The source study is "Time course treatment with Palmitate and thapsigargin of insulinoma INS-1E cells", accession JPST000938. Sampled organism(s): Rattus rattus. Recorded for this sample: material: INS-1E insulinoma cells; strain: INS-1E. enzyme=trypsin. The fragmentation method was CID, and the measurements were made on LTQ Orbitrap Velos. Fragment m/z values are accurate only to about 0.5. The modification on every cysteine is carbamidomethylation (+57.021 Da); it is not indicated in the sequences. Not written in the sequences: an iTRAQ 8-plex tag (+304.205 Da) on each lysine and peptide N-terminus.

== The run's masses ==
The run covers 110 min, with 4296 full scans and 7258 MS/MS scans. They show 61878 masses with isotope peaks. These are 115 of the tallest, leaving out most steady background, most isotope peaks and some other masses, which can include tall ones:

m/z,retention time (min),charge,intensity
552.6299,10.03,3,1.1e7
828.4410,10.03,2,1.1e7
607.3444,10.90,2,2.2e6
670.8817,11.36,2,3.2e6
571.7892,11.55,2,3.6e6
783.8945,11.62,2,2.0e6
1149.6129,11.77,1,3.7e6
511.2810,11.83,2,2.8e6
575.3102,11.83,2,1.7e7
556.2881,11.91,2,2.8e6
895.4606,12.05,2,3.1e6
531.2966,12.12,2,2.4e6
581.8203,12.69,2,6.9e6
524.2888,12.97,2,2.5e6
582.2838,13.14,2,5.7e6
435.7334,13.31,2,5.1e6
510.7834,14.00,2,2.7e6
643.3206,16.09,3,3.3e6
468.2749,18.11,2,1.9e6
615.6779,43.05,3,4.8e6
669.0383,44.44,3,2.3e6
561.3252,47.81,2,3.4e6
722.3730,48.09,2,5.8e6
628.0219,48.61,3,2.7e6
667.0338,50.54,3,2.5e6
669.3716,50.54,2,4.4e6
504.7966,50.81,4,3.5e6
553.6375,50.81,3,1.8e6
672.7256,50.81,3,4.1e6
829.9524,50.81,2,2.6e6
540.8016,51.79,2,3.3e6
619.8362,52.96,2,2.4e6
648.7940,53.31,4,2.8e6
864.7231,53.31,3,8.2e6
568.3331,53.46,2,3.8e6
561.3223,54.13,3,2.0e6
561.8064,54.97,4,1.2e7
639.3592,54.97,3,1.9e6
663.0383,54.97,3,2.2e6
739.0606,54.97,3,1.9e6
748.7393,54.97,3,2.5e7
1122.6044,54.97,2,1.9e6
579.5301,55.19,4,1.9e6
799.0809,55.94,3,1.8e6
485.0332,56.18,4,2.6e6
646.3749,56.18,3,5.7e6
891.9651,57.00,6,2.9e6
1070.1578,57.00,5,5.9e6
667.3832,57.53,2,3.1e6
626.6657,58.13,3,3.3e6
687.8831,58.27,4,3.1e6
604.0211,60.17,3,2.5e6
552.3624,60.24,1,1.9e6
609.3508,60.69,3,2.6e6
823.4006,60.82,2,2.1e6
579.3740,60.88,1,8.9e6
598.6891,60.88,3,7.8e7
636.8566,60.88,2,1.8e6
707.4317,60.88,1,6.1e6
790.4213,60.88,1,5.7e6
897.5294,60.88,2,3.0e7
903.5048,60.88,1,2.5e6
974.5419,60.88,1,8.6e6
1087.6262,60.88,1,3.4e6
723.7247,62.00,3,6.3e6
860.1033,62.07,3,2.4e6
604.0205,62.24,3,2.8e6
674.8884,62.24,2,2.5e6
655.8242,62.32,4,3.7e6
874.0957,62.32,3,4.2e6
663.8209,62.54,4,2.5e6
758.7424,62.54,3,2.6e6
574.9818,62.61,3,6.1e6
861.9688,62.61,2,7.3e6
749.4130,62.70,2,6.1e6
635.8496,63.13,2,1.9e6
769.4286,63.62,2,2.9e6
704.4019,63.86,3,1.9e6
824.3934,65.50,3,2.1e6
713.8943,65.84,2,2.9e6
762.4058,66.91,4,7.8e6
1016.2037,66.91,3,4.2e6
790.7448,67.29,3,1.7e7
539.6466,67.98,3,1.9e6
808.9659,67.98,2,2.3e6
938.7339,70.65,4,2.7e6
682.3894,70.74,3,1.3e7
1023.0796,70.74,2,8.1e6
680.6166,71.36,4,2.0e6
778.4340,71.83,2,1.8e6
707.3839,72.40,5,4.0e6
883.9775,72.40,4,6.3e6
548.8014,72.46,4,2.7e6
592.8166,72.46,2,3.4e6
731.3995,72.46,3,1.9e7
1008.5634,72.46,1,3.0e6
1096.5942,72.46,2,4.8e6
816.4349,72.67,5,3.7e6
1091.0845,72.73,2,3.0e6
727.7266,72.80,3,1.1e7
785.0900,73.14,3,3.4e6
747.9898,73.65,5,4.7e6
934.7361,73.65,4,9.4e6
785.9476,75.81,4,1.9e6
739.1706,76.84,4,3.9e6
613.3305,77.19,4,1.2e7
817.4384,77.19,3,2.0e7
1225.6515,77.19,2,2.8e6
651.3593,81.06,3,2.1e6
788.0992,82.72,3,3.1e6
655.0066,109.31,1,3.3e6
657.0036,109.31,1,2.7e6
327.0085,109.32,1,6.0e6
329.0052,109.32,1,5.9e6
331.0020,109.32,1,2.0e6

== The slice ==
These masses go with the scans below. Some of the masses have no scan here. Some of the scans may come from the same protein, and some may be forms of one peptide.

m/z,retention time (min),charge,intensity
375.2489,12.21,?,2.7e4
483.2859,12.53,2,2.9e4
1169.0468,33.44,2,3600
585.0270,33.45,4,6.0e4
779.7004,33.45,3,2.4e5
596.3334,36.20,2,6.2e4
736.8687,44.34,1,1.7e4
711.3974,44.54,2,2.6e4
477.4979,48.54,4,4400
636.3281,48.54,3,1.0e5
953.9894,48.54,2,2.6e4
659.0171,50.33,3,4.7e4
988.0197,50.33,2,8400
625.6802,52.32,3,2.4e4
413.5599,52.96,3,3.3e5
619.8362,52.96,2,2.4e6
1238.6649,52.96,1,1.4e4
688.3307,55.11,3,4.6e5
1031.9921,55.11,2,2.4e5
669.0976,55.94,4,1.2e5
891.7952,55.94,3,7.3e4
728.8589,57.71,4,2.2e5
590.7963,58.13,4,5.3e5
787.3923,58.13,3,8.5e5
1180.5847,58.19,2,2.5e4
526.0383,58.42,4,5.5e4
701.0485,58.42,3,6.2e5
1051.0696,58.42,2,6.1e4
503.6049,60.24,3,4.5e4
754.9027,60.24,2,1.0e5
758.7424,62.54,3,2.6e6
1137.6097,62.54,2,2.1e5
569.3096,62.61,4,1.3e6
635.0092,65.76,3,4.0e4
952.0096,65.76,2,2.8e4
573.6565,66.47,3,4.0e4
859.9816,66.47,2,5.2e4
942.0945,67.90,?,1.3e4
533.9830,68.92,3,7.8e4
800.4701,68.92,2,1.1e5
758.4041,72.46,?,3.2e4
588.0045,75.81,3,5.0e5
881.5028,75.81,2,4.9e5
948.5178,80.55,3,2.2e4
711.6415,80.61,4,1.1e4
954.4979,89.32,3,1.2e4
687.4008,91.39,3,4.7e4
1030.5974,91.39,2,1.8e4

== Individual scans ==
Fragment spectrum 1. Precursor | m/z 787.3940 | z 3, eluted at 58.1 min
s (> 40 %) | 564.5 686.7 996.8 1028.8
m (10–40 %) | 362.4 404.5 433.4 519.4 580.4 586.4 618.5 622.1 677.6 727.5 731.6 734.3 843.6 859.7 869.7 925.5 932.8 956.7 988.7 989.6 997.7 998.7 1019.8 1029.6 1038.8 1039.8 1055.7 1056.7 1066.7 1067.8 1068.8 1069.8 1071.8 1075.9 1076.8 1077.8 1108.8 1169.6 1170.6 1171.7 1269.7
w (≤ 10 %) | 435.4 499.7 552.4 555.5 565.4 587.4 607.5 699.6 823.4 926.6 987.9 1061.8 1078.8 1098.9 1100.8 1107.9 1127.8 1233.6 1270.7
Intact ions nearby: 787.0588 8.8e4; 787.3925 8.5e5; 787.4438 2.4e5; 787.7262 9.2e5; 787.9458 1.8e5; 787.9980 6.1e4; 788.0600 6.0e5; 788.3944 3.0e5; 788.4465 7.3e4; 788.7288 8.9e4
What each peak is:
y2 +KR	607.5
y4 +VY	869.7
y4++	435.4
y6 +EE	1127.8
y6++	564.5
y7++ +D	622.1
y8++ +E	686.7
b1 +G	362.4
b2 +A	433.4
b3 +F	580.4
b4 +F	727.5
b8	1233.6
a3	552.4
Sequence: GAFFM(ox)DEDEEVYKR
Reliability: 0.99
Source protein: Microfibrillar-associated protein 1A (Mfap1a, D4ACM9, Rattus norvegicus)

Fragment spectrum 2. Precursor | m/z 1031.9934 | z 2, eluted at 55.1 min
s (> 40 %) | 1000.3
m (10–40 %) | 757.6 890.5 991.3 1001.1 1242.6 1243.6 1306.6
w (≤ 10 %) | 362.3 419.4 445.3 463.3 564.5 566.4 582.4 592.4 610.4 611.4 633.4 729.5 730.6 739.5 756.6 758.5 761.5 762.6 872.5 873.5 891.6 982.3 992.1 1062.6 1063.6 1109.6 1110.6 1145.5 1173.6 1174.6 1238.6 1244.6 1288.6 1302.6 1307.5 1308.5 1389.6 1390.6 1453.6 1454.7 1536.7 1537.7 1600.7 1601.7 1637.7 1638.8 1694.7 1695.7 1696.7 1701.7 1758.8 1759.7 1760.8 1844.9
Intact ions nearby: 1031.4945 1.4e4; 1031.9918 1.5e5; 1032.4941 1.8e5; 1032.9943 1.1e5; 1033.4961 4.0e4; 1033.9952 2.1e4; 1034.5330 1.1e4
What each peak is:
y6	633.4
y8 +GA	761.5
y9 +E	890.5
y11 +GD	1062.6
y13 +PM(ox)	1306.6
y14 +F	1453.6
b1 +G	362.3
b2 +T	463.3
b3 +F	610.4
b4 +F	757.6
b8	1173.6
b9 +E	1302.6
y9-H2O	872.5
b2-H2O	445.3
b3-H2O	592.4
a3	582.4
a4	729.5
b3 M+1	611.4
b4 M+1	758.5
y8 M+1	762.6
y9 M+1	891.6
y11 M+1	1063.6
b8 M+1	1174.6
y13 M+1	1307.5
y14 M+1	1454.7
Sequence: GTFFPM(ox)GDEGASSQVGR
Reliability: 0.99
Source protein: Protein deacetylase HDAC6 (Hdac6, A0A8I6GM68, Rattus norvegicus)

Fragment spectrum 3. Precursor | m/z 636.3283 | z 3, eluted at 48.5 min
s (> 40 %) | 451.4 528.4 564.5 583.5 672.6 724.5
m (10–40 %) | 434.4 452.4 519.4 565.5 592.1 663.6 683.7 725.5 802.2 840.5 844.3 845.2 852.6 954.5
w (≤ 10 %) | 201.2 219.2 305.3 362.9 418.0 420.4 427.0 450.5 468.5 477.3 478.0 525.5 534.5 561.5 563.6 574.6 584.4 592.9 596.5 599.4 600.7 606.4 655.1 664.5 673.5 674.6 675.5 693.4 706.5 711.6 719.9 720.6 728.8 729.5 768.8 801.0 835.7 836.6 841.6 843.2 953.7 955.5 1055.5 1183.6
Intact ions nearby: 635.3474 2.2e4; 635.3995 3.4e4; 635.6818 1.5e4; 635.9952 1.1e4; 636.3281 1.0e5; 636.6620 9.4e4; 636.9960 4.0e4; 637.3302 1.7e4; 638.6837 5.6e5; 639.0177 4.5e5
What each peak is:
y1 +K	451.4
y2 +L	564.5
y3 +C	724.5
y3++	362.9
y4 +Q	852.6
y4++	427.0
y5 +T	953.7
y5++	477.3
y6++ +N	534.5
b1 +E	434.4
b3 +GD	606.4
b4 +S	693.4
b5 +F	840.5
b6 +N	954.5
b7 +T	1055.5
b7++	528.4
b8 +Q	1183.6
b9++ +C	672.6
y3-H2O	706.5
y6-H2O++	525.5
b7-H2O++	519.4
b8-H2O++	583.5
b9-H2O++	663.6
b10-H2O++	719.9
y1 M+1	452.4
y2 M+1	565.5
y3 M+1	725.5
b5 M+1	841.6
b6 M+1	955.5
Sequence: EGDSFNTQCLK
Reliability: 0.99
Source protein: Trafficking protein particle complex subunit 12 (Trappc12, D3ZE49, Rattus norvegicus)

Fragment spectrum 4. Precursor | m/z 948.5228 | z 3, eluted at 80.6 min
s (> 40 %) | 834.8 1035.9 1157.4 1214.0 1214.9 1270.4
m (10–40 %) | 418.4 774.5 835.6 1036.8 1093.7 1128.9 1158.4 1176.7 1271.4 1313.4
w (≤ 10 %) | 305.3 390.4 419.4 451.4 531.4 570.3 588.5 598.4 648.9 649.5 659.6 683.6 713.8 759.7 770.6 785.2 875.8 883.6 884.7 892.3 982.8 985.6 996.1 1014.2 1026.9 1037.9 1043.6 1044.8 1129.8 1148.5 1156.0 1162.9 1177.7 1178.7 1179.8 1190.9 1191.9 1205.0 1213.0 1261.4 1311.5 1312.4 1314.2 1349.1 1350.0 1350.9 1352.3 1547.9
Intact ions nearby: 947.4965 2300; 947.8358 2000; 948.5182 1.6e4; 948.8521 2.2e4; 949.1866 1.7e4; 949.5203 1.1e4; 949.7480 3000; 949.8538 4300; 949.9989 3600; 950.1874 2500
What each peak is:
y7	683.6
y8 +S	770.6
y9 +L	883.6
y10 +V	982.8
y12++ +GR	598.4
y13++ +T	648.9
y14++ +E	713.8
y16++ +LE	834.8
y17++ +D	892.3
y20++ +TSV	1035.9
y23++ +GAD	1157.4
y24++ +L	1214.0
b1 +I	418.4
b2 +L	531.4
b3 +G	588.5
b4 +A	659.6
b6 +DT	875.8
b9 +SVD	1176.7
b12 +LEE	1547.9
b8-H2O	1043.6
a1	390.4
b5 or b12++	774.5
y22++ or b19-H2O++	1128.9
b1 M+1	419.4
y9 M+1	884.7
b9 M+1	1177.7
Sequence: ILGADTSVDLEETGRVLSIGD(-h2o)GIAR
Reliability: 0.85
Also possible: another sequence or form [0.15]
Source protein: ATP synthase F(1) complex subunit alpha, mitochondrial (Atp5f1a, P15999, Rattus norvegicus)

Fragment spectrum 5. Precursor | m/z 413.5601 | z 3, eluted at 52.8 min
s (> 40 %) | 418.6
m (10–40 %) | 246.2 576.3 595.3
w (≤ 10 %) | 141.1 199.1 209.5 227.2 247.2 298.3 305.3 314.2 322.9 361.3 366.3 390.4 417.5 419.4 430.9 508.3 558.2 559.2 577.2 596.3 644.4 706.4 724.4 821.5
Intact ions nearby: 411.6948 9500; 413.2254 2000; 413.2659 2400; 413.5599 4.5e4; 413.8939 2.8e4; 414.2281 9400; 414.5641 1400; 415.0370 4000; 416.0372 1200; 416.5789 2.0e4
What each peak is:
y2 +AR	246.2
y3 +D	361.3
y4 +F	508.3
y5 +S	595.3
y5++	298.3
y6 +E	724.4
y7 +P	821.5
b1 +L	418.6
b3 +PE	644.4
y5 M+1	596.3
Sequence: LPESFDAR
Reliability: 0.99
Source protein: Cathepsin B (Ctsb, P00787, Rattus norvegicus)

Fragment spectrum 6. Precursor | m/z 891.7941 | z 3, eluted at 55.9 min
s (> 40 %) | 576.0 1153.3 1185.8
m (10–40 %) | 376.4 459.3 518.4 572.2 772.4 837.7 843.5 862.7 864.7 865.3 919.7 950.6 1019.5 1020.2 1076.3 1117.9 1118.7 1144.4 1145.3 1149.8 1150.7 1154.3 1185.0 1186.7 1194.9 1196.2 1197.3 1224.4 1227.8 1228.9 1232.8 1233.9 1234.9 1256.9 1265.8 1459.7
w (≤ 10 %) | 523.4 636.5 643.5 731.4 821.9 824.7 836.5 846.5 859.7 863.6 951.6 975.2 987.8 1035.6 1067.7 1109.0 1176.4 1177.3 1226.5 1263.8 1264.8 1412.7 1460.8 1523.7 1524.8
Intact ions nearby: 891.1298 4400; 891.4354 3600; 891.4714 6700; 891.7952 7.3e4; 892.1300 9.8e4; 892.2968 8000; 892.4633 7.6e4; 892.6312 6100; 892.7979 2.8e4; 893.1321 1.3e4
What each peak is:
y6	1035.6
y6++	518.4
y7 +D	1150.7
y7++	576.0
y8 +D	1265.8
y9 +F	1412.7
y12++ +PTL	862.7
y13++ +N	919.7
y16++ +LAE	1076.3
y17++ +M(ox)	1149.8
b1 +A	376.4
b2 +M(ox)	523.4
b5 +LAE	836.5
b6 +N	950.6
b11	1523.7
y14-H2O++	975.2
y3 or b3	636.5
b6 M+1	951.6
b11 M+1	1524.8
Sequence: AM(ox)LAENPTLFDDRENKGQ
Reliability: 0.99
Source protein: Proline rich 15-like (Prr15l, M0RB72, Rattus norvegicus)

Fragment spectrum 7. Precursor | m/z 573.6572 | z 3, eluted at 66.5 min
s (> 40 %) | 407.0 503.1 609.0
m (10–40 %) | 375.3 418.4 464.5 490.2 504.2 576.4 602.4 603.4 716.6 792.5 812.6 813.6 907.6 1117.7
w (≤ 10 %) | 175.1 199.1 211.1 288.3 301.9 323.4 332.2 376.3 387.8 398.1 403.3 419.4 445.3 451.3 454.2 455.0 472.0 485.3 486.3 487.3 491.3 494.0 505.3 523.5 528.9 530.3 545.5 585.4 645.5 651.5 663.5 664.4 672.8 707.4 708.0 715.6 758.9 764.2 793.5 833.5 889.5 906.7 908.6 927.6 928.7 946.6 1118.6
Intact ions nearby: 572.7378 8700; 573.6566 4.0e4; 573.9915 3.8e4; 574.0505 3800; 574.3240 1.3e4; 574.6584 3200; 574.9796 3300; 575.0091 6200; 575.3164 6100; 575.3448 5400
What each peak is:
y1 +R	175.1
y2 +L	288.3
y3 +S	375.3
y5 +VQ	602.4
y6 +L	715.6
y7 +P	812.6
y7++	407.0
y8 +D	927.6
y8++	464.5
y9++ +E	528.9
y12++ +SAS	651.5
b1 +L	418.4
b3 +SA	576.4
b4 +S	663.5
b5 +E	792.5
b6 +D	907.6
b7++ +P	503.1
b8 +L	1117.7
b9++ +V	609.0
b11++ +QS	716.6
y5-NH3	585.4
b2-H2O	487.3
b4-H2O	645.5
b6-H2O	889.5
b6-H2O++	445.3
y3 M+1	376.3
b1 M+1	419.4
y5 M+1	603.4
b4 M+1	664.4
b5 M+1	793.5
y7 M+1	813.6
b6 M+1	908.6
y8 M+1	928.7
b8 M+1	1118.6
Sequence: LSASEDPLVQSLR
Reliability: 0.99
Source protein: Lanosterol synthase (Lss, P48450, Rattus norvegicus)

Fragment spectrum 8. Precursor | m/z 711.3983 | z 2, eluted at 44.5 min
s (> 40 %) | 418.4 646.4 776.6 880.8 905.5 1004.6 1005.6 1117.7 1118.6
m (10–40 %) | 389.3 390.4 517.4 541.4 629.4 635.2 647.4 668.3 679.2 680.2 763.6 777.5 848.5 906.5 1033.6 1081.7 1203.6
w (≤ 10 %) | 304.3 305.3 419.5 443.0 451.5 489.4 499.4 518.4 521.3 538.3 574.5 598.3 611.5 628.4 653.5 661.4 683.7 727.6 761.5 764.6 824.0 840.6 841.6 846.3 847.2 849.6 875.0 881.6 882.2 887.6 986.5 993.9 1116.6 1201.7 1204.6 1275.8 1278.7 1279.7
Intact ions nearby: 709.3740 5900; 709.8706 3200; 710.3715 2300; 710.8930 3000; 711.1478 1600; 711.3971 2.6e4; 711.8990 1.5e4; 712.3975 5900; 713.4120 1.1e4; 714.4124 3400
What each peak is:
y3 +TLR	389.3
y5 +QE	646.4
y6 +D	761.5
y7 +S	848.5
y8 +G	905.5
y9 +V	1004.6
b1 +L	418.4
b2 +V	517.4
b3 +G	574.5
b4 +S	661.4
b5 +D	776.6
b7 +QE	1033.6
y5-H2O	628.4
y5-NH3	629.4
y9-H2O	986.5
b2-H2O	499.4
b8-H2O	1116.6
a2	489.4
b1 M+1	419.5
y5 M+1	647.4
b5 M+1	777.5
y7 M+1	849.6
y8 M+1	906.5
y9 M+1	1005.6
Sequence: LVGSDQETLR
Reliability: 0.99
Source protein: Mitochondrial adenyl nucleotide antiporter SLC25A25 (Slc25a25, Q8K3P6, Rattus norvegicus)

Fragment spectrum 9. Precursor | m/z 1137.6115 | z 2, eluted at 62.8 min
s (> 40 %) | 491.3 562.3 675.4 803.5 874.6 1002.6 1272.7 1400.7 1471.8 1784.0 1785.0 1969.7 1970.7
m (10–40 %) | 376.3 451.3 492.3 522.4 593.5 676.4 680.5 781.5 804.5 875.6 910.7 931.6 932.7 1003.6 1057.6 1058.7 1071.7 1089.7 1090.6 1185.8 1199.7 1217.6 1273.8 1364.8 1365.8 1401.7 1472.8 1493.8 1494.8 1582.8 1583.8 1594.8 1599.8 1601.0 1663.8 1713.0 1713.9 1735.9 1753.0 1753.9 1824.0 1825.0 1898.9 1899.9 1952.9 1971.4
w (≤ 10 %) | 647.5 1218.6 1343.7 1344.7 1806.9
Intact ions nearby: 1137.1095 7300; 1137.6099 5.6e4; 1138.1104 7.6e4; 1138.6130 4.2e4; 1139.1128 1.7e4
What each peak is:
y1 +K	451.3
y2 +A	522.4
y4 +SA	680.5
y5 +T	781.5
y6 +E	910.7
y7 +F	1057.6
y8 +Q	1185.8
y9 +S	1272.7
y10 +A	1343.7
y11 +G	1400.7
y12 +A	1471.8
y13 +Q	1599.8
y14 +L	1713.0
y15 +A	1784.0
y16 +D	1898.9
b1 +A	376.3
b2 +D	491.3
b3 +A	562.3
b4 +L	675.4
b5 +Q	803.5
b6 +A	874.6
b7 +G	931.6
b8 +A	1002.6
b9 +S	1089.7
b10 +Q	1217.6
b11 +F	1364.8
b12 +E	1493.8
b13 +T	1594.8
b15 +SA	1753.0
b16 +A	1824.0
y13-NH3	1582.8
b10-H2O	1199.7
b14-H2O	1663.8
b15-NH3	1735.9
b16-NH3	1806.9
a4	647.5
y3 or y8++	593.5
b2 M+1	492.3
b4 M+1	676.4
b5 M+1	804.5
b6 M+1	875.6
b7 M+1	932.7
b8 M+1	1003.6
y7 M+1	1058.7
b9 M+1	1090.6
b10 M+1	1218.6
y9 M+1	1273.8
y10 M+1	1344.7
b11 M+1	1365.8
y11 M+1	1401.7
y12 M+1	1472.8
b12 M+1	1494.8
y13-NH3 M+1	1583.8
y13 M+1	1601.0
y14 M+1	1713.9
b15 M+1	1753.9
y15 M+1	1785.0
b16 M+1	1825.0
Sequence: ADALQAGASQFETSAAK
Reliability: 0.99
Source protein: Vesicle-associated membrane protein 3 (Vamp3, P63025, Rattus norvegicus) (or a close relative)

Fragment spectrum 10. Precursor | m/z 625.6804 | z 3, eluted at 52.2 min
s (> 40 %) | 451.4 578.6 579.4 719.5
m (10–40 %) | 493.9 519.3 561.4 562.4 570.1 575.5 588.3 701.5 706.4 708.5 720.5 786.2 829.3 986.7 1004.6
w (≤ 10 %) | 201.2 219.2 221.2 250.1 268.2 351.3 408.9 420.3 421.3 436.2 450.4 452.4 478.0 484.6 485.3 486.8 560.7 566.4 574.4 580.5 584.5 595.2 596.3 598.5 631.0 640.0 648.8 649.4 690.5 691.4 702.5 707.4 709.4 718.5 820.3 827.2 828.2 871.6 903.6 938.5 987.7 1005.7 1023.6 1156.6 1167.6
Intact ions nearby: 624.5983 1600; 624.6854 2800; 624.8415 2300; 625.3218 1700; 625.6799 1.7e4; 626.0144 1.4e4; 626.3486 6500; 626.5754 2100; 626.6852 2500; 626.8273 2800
What each peak is:
y1 +K	451.4
y2 +Q	579.4
y3 +E	708.5
y4 +Y	871.6
y5++ +T	486.8
y7 +PS	1156.6
b1 +D	420.3
b2 +V	519.3
b4 +SL	719.5
b5++ +P	408.9
b6 +S	903.6
b7 +T	1004.6
b8 +Y	1167.6
b8++	584.5
y2-H2O	561.4
y2-NH3	562.4
y3-H2O	690.5
y7-H2O++	570.1
b3-H2O	588.3
b4-H2O	701.5
b7-H2O++	493.9
b8-H2O++	575.5
b9-H2O++	640.0
y7++ or a3	578.6
y2 M+1	580.5
b4-H2O M+1	702.5
y3 M+1	709.4
b4 M+1	720.5
b7 M+1	1005.7
Sequence: DVSLPSTYEQK
Reliability: 0.99
Source protein: EH domain binding protein 1 (Ehbp1, F1LVX2, Rattus norvegicus)

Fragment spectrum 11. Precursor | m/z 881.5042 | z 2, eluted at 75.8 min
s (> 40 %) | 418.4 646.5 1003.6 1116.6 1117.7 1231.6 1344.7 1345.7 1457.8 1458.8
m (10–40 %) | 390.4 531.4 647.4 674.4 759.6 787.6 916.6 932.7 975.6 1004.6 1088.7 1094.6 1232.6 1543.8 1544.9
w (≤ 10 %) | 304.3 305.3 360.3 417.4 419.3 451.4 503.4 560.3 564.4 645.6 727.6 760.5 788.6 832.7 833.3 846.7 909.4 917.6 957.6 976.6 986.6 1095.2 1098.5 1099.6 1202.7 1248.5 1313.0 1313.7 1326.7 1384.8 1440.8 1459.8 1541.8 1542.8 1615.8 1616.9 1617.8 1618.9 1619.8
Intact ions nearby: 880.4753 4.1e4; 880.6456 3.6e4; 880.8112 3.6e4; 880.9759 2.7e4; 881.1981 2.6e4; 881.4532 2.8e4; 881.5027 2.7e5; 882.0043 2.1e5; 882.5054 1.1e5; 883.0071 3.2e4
What each peak is:
y4	360.3
y6 +TV	560.3
y7 +N	674.4
y8 +L	787.6
y9 +E	916.6
y10 +S	1003.6
y11 +I	1116.6
y12 +D	1231.6
y13 +L	1344.7
b1 +L	418.4
b2 +L	531.4
b3 +D	646.5
b4 +I	759.6
b5 +S	846.7
b6 +E	975.6
b7 +L	1088.7
b8 +N	1202.7
y10-NH3	986.6
y13-H2O	1326.7
b6-H2O	957.6
b10-H2O	1384.8
a1	390.4
a2	503.4
b1 M+1	419.3
b3 M+1	647.4
b4 M+1	760.5
y8 M+1	788.6
y9 M+1	917.6
b6 M+1	976.6
y10 M+1	1004.6
y11 M+1	1117.7
y12 M+1	1232.6
y13 M+1	1345.7
Sequence: LLDISELNTVGAGR
Reliability: 0.99
Source protein: Wolf-Hirschhorn syndrome candidate 2 (Human) (Nelfa, Q5U2N1, Rattus norvegicus)

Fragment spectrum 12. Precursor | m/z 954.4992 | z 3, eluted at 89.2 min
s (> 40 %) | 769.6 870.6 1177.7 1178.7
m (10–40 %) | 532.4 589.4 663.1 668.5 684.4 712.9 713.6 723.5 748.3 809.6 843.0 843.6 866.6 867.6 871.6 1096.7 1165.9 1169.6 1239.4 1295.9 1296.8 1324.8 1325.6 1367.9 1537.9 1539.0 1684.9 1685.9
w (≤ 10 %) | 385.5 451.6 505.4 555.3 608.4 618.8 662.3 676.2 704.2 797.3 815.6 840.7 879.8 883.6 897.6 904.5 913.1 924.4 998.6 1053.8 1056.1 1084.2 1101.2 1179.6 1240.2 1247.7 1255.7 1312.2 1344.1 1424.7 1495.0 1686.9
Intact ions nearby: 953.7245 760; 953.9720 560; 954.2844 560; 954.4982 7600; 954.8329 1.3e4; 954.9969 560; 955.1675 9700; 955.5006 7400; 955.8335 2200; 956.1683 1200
What each peak is:
y3 +LPR	385.5
y4 +F	532.4
y7 +GGY	809.6
y8 +G	866.6
y11 +PDV	1177.7
y11++	589.4
y12 +F	1324.8
y12++	663.1
y14 +GL	1495.0
y14++	748.3
y17++ +TGI	883.6
b2 +SL	505.4
b4 +FA	723.5
b5 +M(ox)	870.6
b7 +PE	1096.7
b10 +TGI	1367.9
b11++ +G	712.9
b12 +L	1537.9
b12++	769.6
b13 +F	1684.9
b13++	843.0
b16++ +PDV	998.6
b19++ +GGG	1084.2
b20++ +Y	1165.9
b21++ +F	1239.4
b22++ +L	1295.9
y8 M+1	867.6
b5 M+1	871.6
y11 M+1	1178.7
y12 M+1	1325.6
b13 M+1	1685.9
Sequence: SLFAM(ox)PETGIGLFPDVGGGYFLPR
Reliability: 0.99
Source protein: 3-hydroxyisobutyryl-CoA hydrolase, mitochondrial (Hibch, Q5XIE6, Rattus norvegicus)

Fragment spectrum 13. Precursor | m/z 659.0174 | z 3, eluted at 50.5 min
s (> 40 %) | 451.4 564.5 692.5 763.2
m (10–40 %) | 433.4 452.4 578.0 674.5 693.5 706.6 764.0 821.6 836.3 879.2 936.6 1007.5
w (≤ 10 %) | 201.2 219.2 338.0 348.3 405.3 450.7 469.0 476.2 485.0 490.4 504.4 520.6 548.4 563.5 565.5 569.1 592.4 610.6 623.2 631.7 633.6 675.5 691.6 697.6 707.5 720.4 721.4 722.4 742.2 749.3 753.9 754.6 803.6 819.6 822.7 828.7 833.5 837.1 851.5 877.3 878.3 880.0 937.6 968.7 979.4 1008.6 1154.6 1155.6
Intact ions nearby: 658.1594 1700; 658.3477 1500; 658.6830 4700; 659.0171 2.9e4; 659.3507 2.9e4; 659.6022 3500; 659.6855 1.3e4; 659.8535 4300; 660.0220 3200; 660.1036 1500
What each peak is:
y1 +K	451.4
y2 +I	564.5
y3 +Q	692.5
y4 +E	821.6
y5 +M(ox)	968.7
y5++	485.0
b1 +Q	433.4
b2 +D	548.4
b6	936.6
b6++	469.0
b7 +A	1007.5
b7++	504.4
b8 +M(ox)	1154.6
b8++	578.0
b10++ +EQ	706.6
b11++ +I	763.2
y4-H2O	803.6
b10-H2O++	697.6
a1	405.3
y3-H2O or b4-H2O	674.5
y1 M+1	452.4
y2 M+1	565.5
y3 M+1	693.5
y4 M+1	822.7
b6 M+1	937.6
b7 M+1	1008.6
b8 M+1	1155.6
Sequence: QDGSPFAM(ox)EQIK
Reliability: 0.98
Source protein: 3-hydroxyisobutyryl-CoA hydrolase, mitochondrial (Hibch, Q5XIE6, Rattus norvegicus)

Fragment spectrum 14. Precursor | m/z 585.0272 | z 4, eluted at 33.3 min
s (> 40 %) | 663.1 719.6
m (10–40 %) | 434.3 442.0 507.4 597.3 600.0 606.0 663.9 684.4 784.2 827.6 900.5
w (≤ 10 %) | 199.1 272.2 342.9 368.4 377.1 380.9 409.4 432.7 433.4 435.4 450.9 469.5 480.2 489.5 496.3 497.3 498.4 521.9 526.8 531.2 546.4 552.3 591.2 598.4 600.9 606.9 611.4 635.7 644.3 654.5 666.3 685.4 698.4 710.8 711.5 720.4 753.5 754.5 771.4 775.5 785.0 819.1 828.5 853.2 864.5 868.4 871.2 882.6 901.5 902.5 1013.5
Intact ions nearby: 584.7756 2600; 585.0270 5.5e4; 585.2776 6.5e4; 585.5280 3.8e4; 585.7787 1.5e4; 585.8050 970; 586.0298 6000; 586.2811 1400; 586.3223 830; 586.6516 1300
What each peak is:
y2 +PR	272.2
y4 +SH	496.3
y5 +D	611.4
y6 +S	698.4
y9++ +SQE	521.9
y11++ +AP	606.0
y12++ +N	663.1
y13++ +L	719.6
y14++ +E	784.2
y15++ +S	827.6
y16++ +S	871.2
b1 +E	434.3
b2 +Y	597.3
b3 +S	684.4
b4 +S	771.4
b5 +E	900.5
b6 +L	1013.5
b6++	507.4
b8++ +NA	600.0
b4-H2O	753.5
b5-H2O	882.6
b1 M+1	435.4
y4 M+1	497.3
b2 M+1	598.4
b3 M+1	685.4
b4-H2O M+1	754.5
b5 M+1	901.5
Sequence: EYSSELNAPSQESDSHPR
Reliability: 0.99
Source protein: RNA-binding protein 25 (Rbm25, A0A8I6GMR5, Rattus norvegicus)

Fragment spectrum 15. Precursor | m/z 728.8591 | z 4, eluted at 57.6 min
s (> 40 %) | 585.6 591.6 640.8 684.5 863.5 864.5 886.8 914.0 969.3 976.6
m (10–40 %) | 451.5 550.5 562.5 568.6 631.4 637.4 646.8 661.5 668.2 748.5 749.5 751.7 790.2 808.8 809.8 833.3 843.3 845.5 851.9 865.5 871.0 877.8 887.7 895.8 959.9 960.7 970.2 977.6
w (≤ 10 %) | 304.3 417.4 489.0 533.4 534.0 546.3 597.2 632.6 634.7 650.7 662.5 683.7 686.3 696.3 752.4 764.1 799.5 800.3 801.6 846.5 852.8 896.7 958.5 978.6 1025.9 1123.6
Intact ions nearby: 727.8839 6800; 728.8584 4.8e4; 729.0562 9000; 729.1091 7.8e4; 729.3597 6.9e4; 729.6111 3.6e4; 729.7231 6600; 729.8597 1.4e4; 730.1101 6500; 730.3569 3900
What each peak is:
y2 +ER	304.3
y3 +L	417.4
y4 +E	546.3
y5 +D	661.5
y6 +S	748.5
y7 +D	863.5
y8 +L	976.6
y8++	489.0
y9 +F	1123.6
b9++	650.7
b10++ +A	686.3
b13++ +SSA	808.8
b14++ +S	851.9
b14+++	568.6
b15++ +S	895.8
b16++ +F	969.3
b16+++	646.8
b17++ +L	1025.9
b19+++ +DS	751.7
b20+++ +D	790.2
y7-H2O	845.5
y8-H2O	958.5
b14-H2O++	843.3
b15-H2O++	886.8
y5 M+1	662.5
y6 M+1	749.5
y7 M+1	864.5
y8 M+1	977.6
Sequence: VGHVTERTDASSASSFLDSDELER
Reliability: 0.99
Source protein: RNA-binding protein 39 (Rbm39, Q5BJP4, Rattus norvegicus)

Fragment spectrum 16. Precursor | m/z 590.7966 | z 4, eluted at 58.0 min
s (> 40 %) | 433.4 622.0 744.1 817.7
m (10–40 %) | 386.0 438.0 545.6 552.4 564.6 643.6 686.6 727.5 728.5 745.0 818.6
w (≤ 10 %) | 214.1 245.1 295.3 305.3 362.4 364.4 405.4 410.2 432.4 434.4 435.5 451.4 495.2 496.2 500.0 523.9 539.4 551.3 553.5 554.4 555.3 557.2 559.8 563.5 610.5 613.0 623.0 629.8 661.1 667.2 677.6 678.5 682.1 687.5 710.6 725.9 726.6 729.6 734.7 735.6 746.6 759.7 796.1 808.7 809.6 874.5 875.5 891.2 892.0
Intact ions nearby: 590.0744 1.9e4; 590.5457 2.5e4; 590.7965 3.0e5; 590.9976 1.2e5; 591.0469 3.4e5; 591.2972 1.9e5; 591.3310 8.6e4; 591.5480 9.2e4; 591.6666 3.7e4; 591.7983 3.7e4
The same neutral mass as scan 1, in a different charge state and at about the same time. Shared peaks include that scan's b1, b2, b4, y6++, y7++ and y8++.
What each peak is:
y3++ +YKR	386.0
y6++ +EEV	564.6
y7++ +D	622.0
y8++ +E	686.6
y9++ +D	744.1
y10++ +M(ox)	817.7
y10+++	545.6
y11++ +F	891.2
y12+++ +F	643.6
b1 +G	362.4
b2 +A	433.4
b4 +FF	727.5
b5 +M(ox)	874.5
b5++	438.0
a2	405.4
a3	552.4
b2 M+1	434.4
b4 M+1	728.5
b5 M+1	875.5
Sequence: GAFFM(ox)DEDEEVYKR
Reliability: 0.99
Source protein: Microfibrillar-associated protein 1A (Mfap1a, D4ACM9, Rattus norvegicus)

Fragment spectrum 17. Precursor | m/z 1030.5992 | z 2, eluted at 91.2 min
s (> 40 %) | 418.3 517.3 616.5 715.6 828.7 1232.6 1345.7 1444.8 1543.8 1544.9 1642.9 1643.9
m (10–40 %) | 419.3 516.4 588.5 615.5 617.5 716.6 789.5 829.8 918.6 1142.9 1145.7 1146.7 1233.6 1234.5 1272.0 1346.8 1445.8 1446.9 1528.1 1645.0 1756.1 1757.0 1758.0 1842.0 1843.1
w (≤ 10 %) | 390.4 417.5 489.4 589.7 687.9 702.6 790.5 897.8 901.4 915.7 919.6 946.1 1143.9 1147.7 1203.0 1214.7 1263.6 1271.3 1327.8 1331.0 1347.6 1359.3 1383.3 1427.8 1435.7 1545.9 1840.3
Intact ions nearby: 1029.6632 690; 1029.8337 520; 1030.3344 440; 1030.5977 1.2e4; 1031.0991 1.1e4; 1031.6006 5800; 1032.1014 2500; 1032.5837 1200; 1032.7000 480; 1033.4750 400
What each peak is:
y3 +LER	417.5
y4 +V	516.4
y6 +GE	702.6
y7 +S	789.5
y8 +E	918.6
y10 +NI	1145.7
y11 +S	1232.6
y12 +I	1345.7
y13 +V	1444.8
y14 +V	1543.8
y15 +V	1642.9
b1 +L	418.3
b2 +V	517.3
b3 +V	616.5
b4 +V	715.6
b5 +I	828.7
b6 +S	915.7
b8 +NI	1142.9
b9 +E	1272.0
y8-NH3	901.4
y11-H2O	1214.7
y12-H2O	1327.8
y13-NH3	1427.8
b6-H2O	897.8
b12-NH3	1528.1
a1	390.4
a2	489.4
a3	588.5
a10	1331.0
b1 M+1	419.3
b3 M+1	617.5
b4 M+1	716.6
y7 M+1	790.5
b5 M+1	829.8
y8 M+1	919.6
b8 M+1	1143.9
y10 M+1	1146.7
y11 M+1	1233.6
y12 M+1	1346.8
y13 M+1	1445.8
Sequence: LVVVISNIESGEVLER
Reliability: 0.99
Source protein: Mitotic spindle assembly checkpoint protein MAD2A (Mad2l1, A6KF36, Rattus norvegicus)

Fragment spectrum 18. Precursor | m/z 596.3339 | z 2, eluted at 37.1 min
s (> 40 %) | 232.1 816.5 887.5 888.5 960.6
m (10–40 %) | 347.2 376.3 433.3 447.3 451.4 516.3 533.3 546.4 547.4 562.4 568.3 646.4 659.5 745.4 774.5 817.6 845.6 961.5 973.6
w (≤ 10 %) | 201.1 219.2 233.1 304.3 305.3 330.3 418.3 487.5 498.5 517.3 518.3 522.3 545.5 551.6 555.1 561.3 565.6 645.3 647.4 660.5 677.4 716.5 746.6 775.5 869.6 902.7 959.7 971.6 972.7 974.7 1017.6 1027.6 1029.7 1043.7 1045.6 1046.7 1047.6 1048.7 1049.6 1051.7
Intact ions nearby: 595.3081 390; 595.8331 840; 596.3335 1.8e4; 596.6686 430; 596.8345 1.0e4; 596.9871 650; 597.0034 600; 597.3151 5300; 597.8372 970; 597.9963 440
What each peak is:
y5	533.3
y6 +L	646.4
y7 +Q	774.5
b1 +L	418.3
b2 +Q	546.4
b3 +L	659.5
b4 +G	716.5
b6 +GE	902.7
b7 +D	1017.6
y5-NH3	516.3
a2	518.3
y5-NH3 M+1	517.3
y6 M+1	647.4
b3 M+1	660.5
y7 M+1	775.5
Sequence: LQLGGEDR
Reliability: 0.75
Also possible: another sequence or form [0.25]

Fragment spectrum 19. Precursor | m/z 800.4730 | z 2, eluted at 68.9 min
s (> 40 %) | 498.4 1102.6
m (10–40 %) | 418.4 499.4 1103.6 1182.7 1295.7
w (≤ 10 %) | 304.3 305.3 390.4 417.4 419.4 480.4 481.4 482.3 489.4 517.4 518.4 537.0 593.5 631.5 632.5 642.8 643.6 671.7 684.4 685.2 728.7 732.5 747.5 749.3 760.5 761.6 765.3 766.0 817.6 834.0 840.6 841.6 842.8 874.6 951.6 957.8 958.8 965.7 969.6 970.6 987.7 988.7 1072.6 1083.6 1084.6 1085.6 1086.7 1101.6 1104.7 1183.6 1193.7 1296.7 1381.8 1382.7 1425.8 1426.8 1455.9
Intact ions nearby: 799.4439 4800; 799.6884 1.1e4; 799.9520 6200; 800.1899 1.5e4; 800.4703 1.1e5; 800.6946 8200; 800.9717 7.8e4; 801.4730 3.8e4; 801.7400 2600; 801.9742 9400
What each peak is:
y4	498.4
y8	840.6
y10 +NE	1083.6
y11 +V	1182.7
b1 +I	418.4
b2 +V	517.4
b3 +N	631.5
b4 +E	760.5
b6 +GG	874.6
b7 +I	987.7
b8 +D	1102.6
y4-NH3	481.4
b10-NH3	1295.7
a1	390.4
b1 M+1	419.4
y4-NH3 M+1	482.3
b2 M+1	518.4
b3 M+1	632.5
b4 M+1	761.6
y8 M+1	841.6
b7 M+1	988.7
b8 M+1	1103.6
y11 M+1	1183.6
b10-NH3 M+1	1296.7
Sequence: IVNEGGIDPLLR
Reliability: 0.99
Source protein: Peroxidasin (Pxdn, A0A0G2JWB6, Rattus norvegicus)

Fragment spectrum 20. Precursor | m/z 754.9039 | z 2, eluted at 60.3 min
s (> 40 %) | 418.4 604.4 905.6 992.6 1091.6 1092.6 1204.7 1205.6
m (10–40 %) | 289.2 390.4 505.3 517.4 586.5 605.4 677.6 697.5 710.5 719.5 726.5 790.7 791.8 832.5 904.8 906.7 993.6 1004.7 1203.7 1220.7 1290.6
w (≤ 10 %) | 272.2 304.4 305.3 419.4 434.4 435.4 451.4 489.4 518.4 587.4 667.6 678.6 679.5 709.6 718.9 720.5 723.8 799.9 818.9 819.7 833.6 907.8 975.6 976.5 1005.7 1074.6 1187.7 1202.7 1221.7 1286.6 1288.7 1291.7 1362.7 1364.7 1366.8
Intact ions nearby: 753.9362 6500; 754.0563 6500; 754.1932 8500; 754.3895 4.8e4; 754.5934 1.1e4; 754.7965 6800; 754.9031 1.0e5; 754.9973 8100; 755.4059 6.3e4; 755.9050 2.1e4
What each peak is:
y2 +NR	289.2
y4 +SE	505.3
y5 +V	604.4
y6 +D	719.5
y7 +L	832.5
y8 +C	992.6
y9 +V	1091.6
b1 +L	418.4
b2 +V	517.4
b3 +C	677.6
b4 +L	790.7
b5 +D	905.6
b6 +V	1004.7
b8 +SE	1220.7
y2-NH3	272.2
y5-H2O	586.5
y8-NH3	975.6
y9-NH3	1074.6
b8-H2O	1202.7
a1	390.4
a2	489.4
b1 M+1	419.4
b2 M+1	518.4
y5 M+1	605.4
b3 M+1	678.6
y6 M+1	720.5
y7 M+1	833.6
b5 M+1	906.7
y8-NH3 M+1	976.5
y8 M+1	993.6
b6 M+1	1005.7
y9 M+1	1092.6
b8 M+1	1221.7
Sequence: LVCLDVSENR
Reliability: 0.99
Source protein: Scribble planar cell polarity protein (Scrib, A0ABK0LKA1, Rattus norvegicus)

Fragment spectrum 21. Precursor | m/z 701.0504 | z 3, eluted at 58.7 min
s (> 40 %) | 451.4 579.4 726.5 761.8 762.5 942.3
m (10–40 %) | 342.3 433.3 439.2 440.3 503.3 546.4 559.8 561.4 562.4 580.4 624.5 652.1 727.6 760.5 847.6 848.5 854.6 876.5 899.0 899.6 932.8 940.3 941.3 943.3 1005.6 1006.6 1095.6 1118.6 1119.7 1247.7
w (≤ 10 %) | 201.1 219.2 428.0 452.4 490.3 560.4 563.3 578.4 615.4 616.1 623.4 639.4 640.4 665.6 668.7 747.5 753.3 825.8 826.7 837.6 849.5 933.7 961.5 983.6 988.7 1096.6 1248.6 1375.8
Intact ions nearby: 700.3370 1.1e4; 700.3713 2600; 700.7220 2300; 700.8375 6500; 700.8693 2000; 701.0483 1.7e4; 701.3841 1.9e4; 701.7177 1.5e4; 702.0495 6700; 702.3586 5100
What each peak is:
y1 +K	451.4
y2 +Q	579.4
y3 +F	726.5
y4 +Q	854.6
y4++	428.0
y5 +E	983.6
b1 +Q	433.3
b2 +L	546.4
b4 +SN	747.5
b5 +E	876.5
b6 +E	1005.6
b6++	503.3
b7 +L	1118.6
b7++	559.8
b8 +E	1247.7
b8++	624.5
b9 +Q	1375.8
b10++ +F	761.8
y2-H2O	561.4
y2-NH3	562.4
y4-NH3	837.6
a5	848.5
y1 M+1	452.4
y2-NH3 M+1	563.3
y2 M+1	580.4
y3 M+1	727.6
b6 M+1	1006.6
b7 M+1	1119.7
b8 M+1	1248.6
Sequence: QLSNEELEQFQK
Reliability: 0.99
Source protein: Isoleucine--tRNA ligase, cytoplasmic (Iars1, F1LS86, Rattus norvegicus)

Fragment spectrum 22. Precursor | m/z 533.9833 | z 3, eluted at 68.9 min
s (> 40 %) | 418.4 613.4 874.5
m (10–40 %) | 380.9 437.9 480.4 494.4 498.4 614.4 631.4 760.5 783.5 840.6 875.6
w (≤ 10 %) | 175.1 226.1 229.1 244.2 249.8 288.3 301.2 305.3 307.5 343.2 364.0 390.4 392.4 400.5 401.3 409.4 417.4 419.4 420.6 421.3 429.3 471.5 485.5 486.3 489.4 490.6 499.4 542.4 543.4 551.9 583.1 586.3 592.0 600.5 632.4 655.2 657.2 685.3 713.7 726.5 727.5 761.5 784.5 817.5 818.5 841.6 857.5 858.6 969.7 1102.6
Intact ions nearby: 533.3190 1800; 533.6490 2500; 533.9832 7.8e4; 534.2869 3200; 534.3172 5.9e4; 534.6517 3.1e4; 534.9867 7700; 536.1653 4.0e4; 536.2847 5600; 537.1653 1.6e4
The same neutral mass as scan 19, at another charge and at about the same time. The peaks in common include scan 19's b1, b3, b4, b6, b8, y4 and y8.
What each peak is:
y1 +R	175.1
y2 +L	288.3
y4 +PL	498.4
y4++	249.8
y5 +D	613.4
y6 +I	726.5
y6++	364.0
y7 +G	783.5
y7++	392.4
y8 +G	840.6
y8++	420.6
y10++ +NE	542.4
b1 +I	418.4
b3 +VN	631.4
b4 +E	760.5
b4++	380.9
b5 +G	817.5
b5++	409.4
b6 +G	874.5
b6++	437.9
b7++ +I	494.4
b8 +D	1102.6
b8++	551.9
b11++ +PLL	713.7
y4-H2O	480.4
b6-NH3	857.5
a1	390.4
a2	489.4
b1 M+1	419.4
b3 M+1	632.4
y6 M+1	727.5
b4 M+1	761.5
y7 M+1	784.5
b5 M+1	818.5
y8 M+1	841.6
b6-NH3 M+1	858.6
b6 M+1	875.6
Sequence: IVNEGGIDPLLR
Reliability: 0.99
Source protein: Peroxidasin (Pxdn, A0A0G2JWB6, Rattus norvegicus)

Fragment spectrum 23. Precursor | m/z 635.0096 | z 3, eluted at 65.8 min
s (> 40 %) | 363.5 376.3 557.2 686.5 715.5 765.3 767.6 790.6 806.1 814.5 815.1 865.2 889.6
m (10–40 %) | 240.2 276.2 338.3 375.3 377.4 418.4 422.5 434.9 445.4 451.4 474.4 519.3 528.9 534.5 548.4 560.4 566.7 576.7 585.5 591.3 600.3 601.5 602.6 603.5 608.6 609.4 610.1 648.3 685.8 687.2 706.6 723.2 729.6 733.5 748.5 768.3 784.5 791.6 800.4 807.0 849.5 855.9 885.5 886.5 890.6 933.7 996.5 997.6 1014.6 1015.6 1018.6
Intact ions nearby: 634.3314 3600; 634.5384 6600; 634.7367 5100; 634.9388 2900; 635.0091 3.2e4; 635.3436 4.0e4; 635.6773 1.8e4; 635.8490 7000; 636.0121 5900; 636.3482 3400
What each peak is:
y2 +TR	276.2
y3 +V	375.3
y4 +V	474.4
y6 +YM(ox)	784.5
y7 +T	885.5
y8 +E	1014.6
y9++ +V	557.2
b1 +L	418.4
b2 +T	519.3
b4 +VD	733.5
b5 +G	790.6
b6 +V	889.6
b7 +E	1018.6
b8++ +T	560.4
b11++ +YM(ox)V	765.3
b12++ +V	814.5
b13++ +T	865.2
y8-H2O	996.5
b10-H2O++	706.6
b10++ or b4-H2O	715.5
b5 M+1	791.6
b6 M+1	890.6
y8-H2O M+1	997.6
y8 M+1	1015.6
Sequence: LTVDGVETYM(ox)VVTR
Reliability: 0.99
Source protein: Phosphatidylinositol 5-phosphate 4-kinase type-2 beta (Pip4k2b, O88377, Rattus norvegicus)

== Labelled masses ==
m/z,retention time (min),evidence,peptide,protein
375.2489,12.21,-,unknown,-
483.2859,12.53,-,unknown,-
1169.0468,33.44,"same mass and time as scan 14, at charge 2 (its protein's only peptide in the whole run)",EYSSELNAPSQESDSHPR,Rbm25 (rests on one peptide)
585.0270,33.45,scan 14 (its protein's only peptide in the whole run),EYSSELNAPSQESDSHPR,Rbm25 (rests on one peptide)
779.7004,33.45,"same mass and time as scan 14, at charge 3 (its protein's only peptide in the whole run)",EYSSELNAPSQESDSHPR,Rbm25 (rests on one peptide)
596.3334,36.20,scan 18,LQLGGEDR (uncertain),-
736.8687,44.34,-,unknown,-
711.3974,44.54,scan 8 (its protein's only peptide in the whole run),LVGSDQETLR,Slc25a25 (rests on one peptide)
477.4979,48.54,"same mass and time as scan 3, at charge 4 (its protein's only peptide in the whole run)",EGDSFNTQCLK,Trappc12 (rests on one peptide)
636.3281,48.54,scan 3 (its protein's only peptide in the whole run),EGDSFNTQCLK,Trappc12 (rests on one peptide)
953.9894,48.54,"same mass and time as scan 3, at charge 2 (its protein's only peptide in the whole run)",EGDSFNTQCLK,Trappc12 (rests on one peptide)
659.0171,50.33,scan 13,QDGSPFAM(ox)EQIK,Hibch
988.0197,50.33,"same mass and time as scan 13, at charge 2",QDGSPFAM(ox)EQIK,Hibch
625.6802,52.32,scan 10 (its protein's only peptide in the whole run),DVSLPSTYEQK,Ehbp1 (rests on one peptide)
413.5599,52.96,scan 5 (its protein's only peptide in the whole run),LPESFDAR,Ctsb (rests on one peptide)
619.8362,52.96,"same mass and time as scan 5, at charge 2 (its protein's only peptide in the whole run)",LPESFDAR,Ctsb (rests on one peptide)
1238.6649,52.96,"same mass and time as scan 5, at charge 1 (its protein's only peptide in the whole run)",LPESFDAR,Ctsb (rests on one peptide)
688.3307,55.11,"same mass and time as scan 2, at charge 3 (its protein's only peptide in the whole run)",GTFFPM(ox)GDEGASSQVGR,Hdac6 (rests on one peptide)
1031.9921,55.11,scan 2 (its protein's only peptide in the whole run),GTFFPM(ox)GDEGASSQVGR,Hdac6 (rests on one peptide)
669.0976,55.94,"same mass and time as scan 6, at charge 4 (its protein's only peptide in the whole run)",AM(ox)LAENPTLFDDRENKGQ,Prr15l (rests on one peptide)
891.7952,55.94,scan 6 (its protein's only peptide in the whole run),AM(ox)LAENPTLFDDRENKGQ,Prr15l (rests on one peptide)
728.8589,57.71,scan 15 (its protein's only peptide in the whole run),VGHVTERTDASSASSFLDSDELER,Rbm39 (rests on one peptide)
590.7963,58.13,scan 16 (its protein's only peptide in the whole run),GAFFM(ox)DEDEEVYKR,Mfap1a (rests on one peptide)
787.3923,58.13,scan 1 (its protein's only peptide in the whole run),GAFFM(ox)DEDEEVYKR,Mfap1a (rests on one peptide)
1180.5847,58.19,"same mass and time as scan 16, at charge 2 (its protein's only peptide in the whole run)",GAFFM(ox)DEDEEVYKR,Mfap1a (rests on one peptide)
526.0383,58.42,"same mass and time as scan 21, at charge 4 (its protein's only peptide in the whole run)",QLSNEELEQFQK,Iars1 (rests on one peptide)
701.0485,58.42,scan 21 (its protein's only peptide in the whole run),QLSNEELEQFQK,Iars1 (rests on one peptide)
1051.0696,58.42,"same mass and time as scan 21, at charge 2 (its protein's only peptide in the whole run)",QLSNEELEQFQK,Iars1 (rests on one peptide)
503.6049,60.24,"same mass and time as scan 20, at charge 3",LVCLDVSENR,Scrib
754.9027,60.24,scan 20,LVCLDVSENR,Scrib
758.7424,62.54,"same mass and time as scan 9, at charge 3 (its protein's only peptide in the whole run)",ADALQAGASQFETSAAK,Vamp3 (or a close relative) (rests on one peptide)
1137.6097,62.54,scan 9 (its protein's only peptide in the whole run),ADALQAGASQFETSAAK,Vamp3 (or a close relative) (rests on one peptide)
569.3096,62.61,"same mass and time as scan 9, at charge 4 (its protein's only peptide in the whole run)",ADALQAGASQFETSAAK,Vamp3 (or a close relative) (rests on one peptide)
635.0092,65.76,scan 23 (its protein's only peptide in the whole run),LTVDGVETYM(ox)VVTR,Pip4k2b (rests on one peptide)
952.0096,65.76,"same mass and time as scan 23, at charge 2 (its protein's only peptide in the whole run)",LTVDGVETYM(ox)VVTR,Pip4k2b (rests on one peptide)
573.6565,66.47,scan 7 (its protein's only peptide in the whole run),LSASEDPLVQSLR,Lss (rests on one peptide)
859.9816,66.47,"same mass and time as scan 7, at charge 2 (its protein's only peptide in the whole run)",LSASEDPLVQSLR,Lss (rests on one peptide)
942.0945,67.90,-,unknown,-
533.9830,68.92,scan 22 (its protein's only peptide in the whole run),IVNEGGIDPLLR,Pxdn (rests on one peptide)
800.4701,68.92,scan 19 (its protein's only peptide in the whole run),IVNEGGIDPLLR,Pxdn (rests on one peptide)
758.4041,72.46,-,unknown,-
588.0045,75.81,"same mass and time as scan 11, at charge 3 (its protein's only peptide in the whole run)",LLDISELNTVGAGR,Nelfa (rests on one peptide)
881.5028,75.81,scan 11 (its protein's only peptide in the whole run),LLDISELNTVGAGR,Nelfa (rests on one peptide)
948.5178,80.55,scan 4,ILGADTSVDLEETGRVLSIGD(-h2o)GIAR,Atp5f1a
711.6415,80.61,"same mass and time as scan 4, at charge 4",ILGADTSVDLEETGRVLSIGD(-h2o)GIAR,Atp5f1a
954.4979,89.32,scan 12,SLFAM(ox)PETGIGLFPDVGGGYFLPR,Hibch
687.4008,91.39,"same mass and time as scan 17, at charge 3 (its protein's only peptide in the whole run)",LVVVISNIESGEVLER,Mad2l1 (rests on one peptide)
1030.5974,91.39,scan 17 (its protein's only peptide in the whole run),LVVVISNIESGEVLER,Mad2l1 (rests on one peptide)

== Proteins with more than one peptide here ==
- Scans 12 and 13: 2 peptides of 3-hydroxyisobutyryl-CoA hydrolase, mitochondrial (Hibch, Q5XIE6, Rattus norvegicus). These scans cover residues 162-185 and 285-296 of its 385 residues.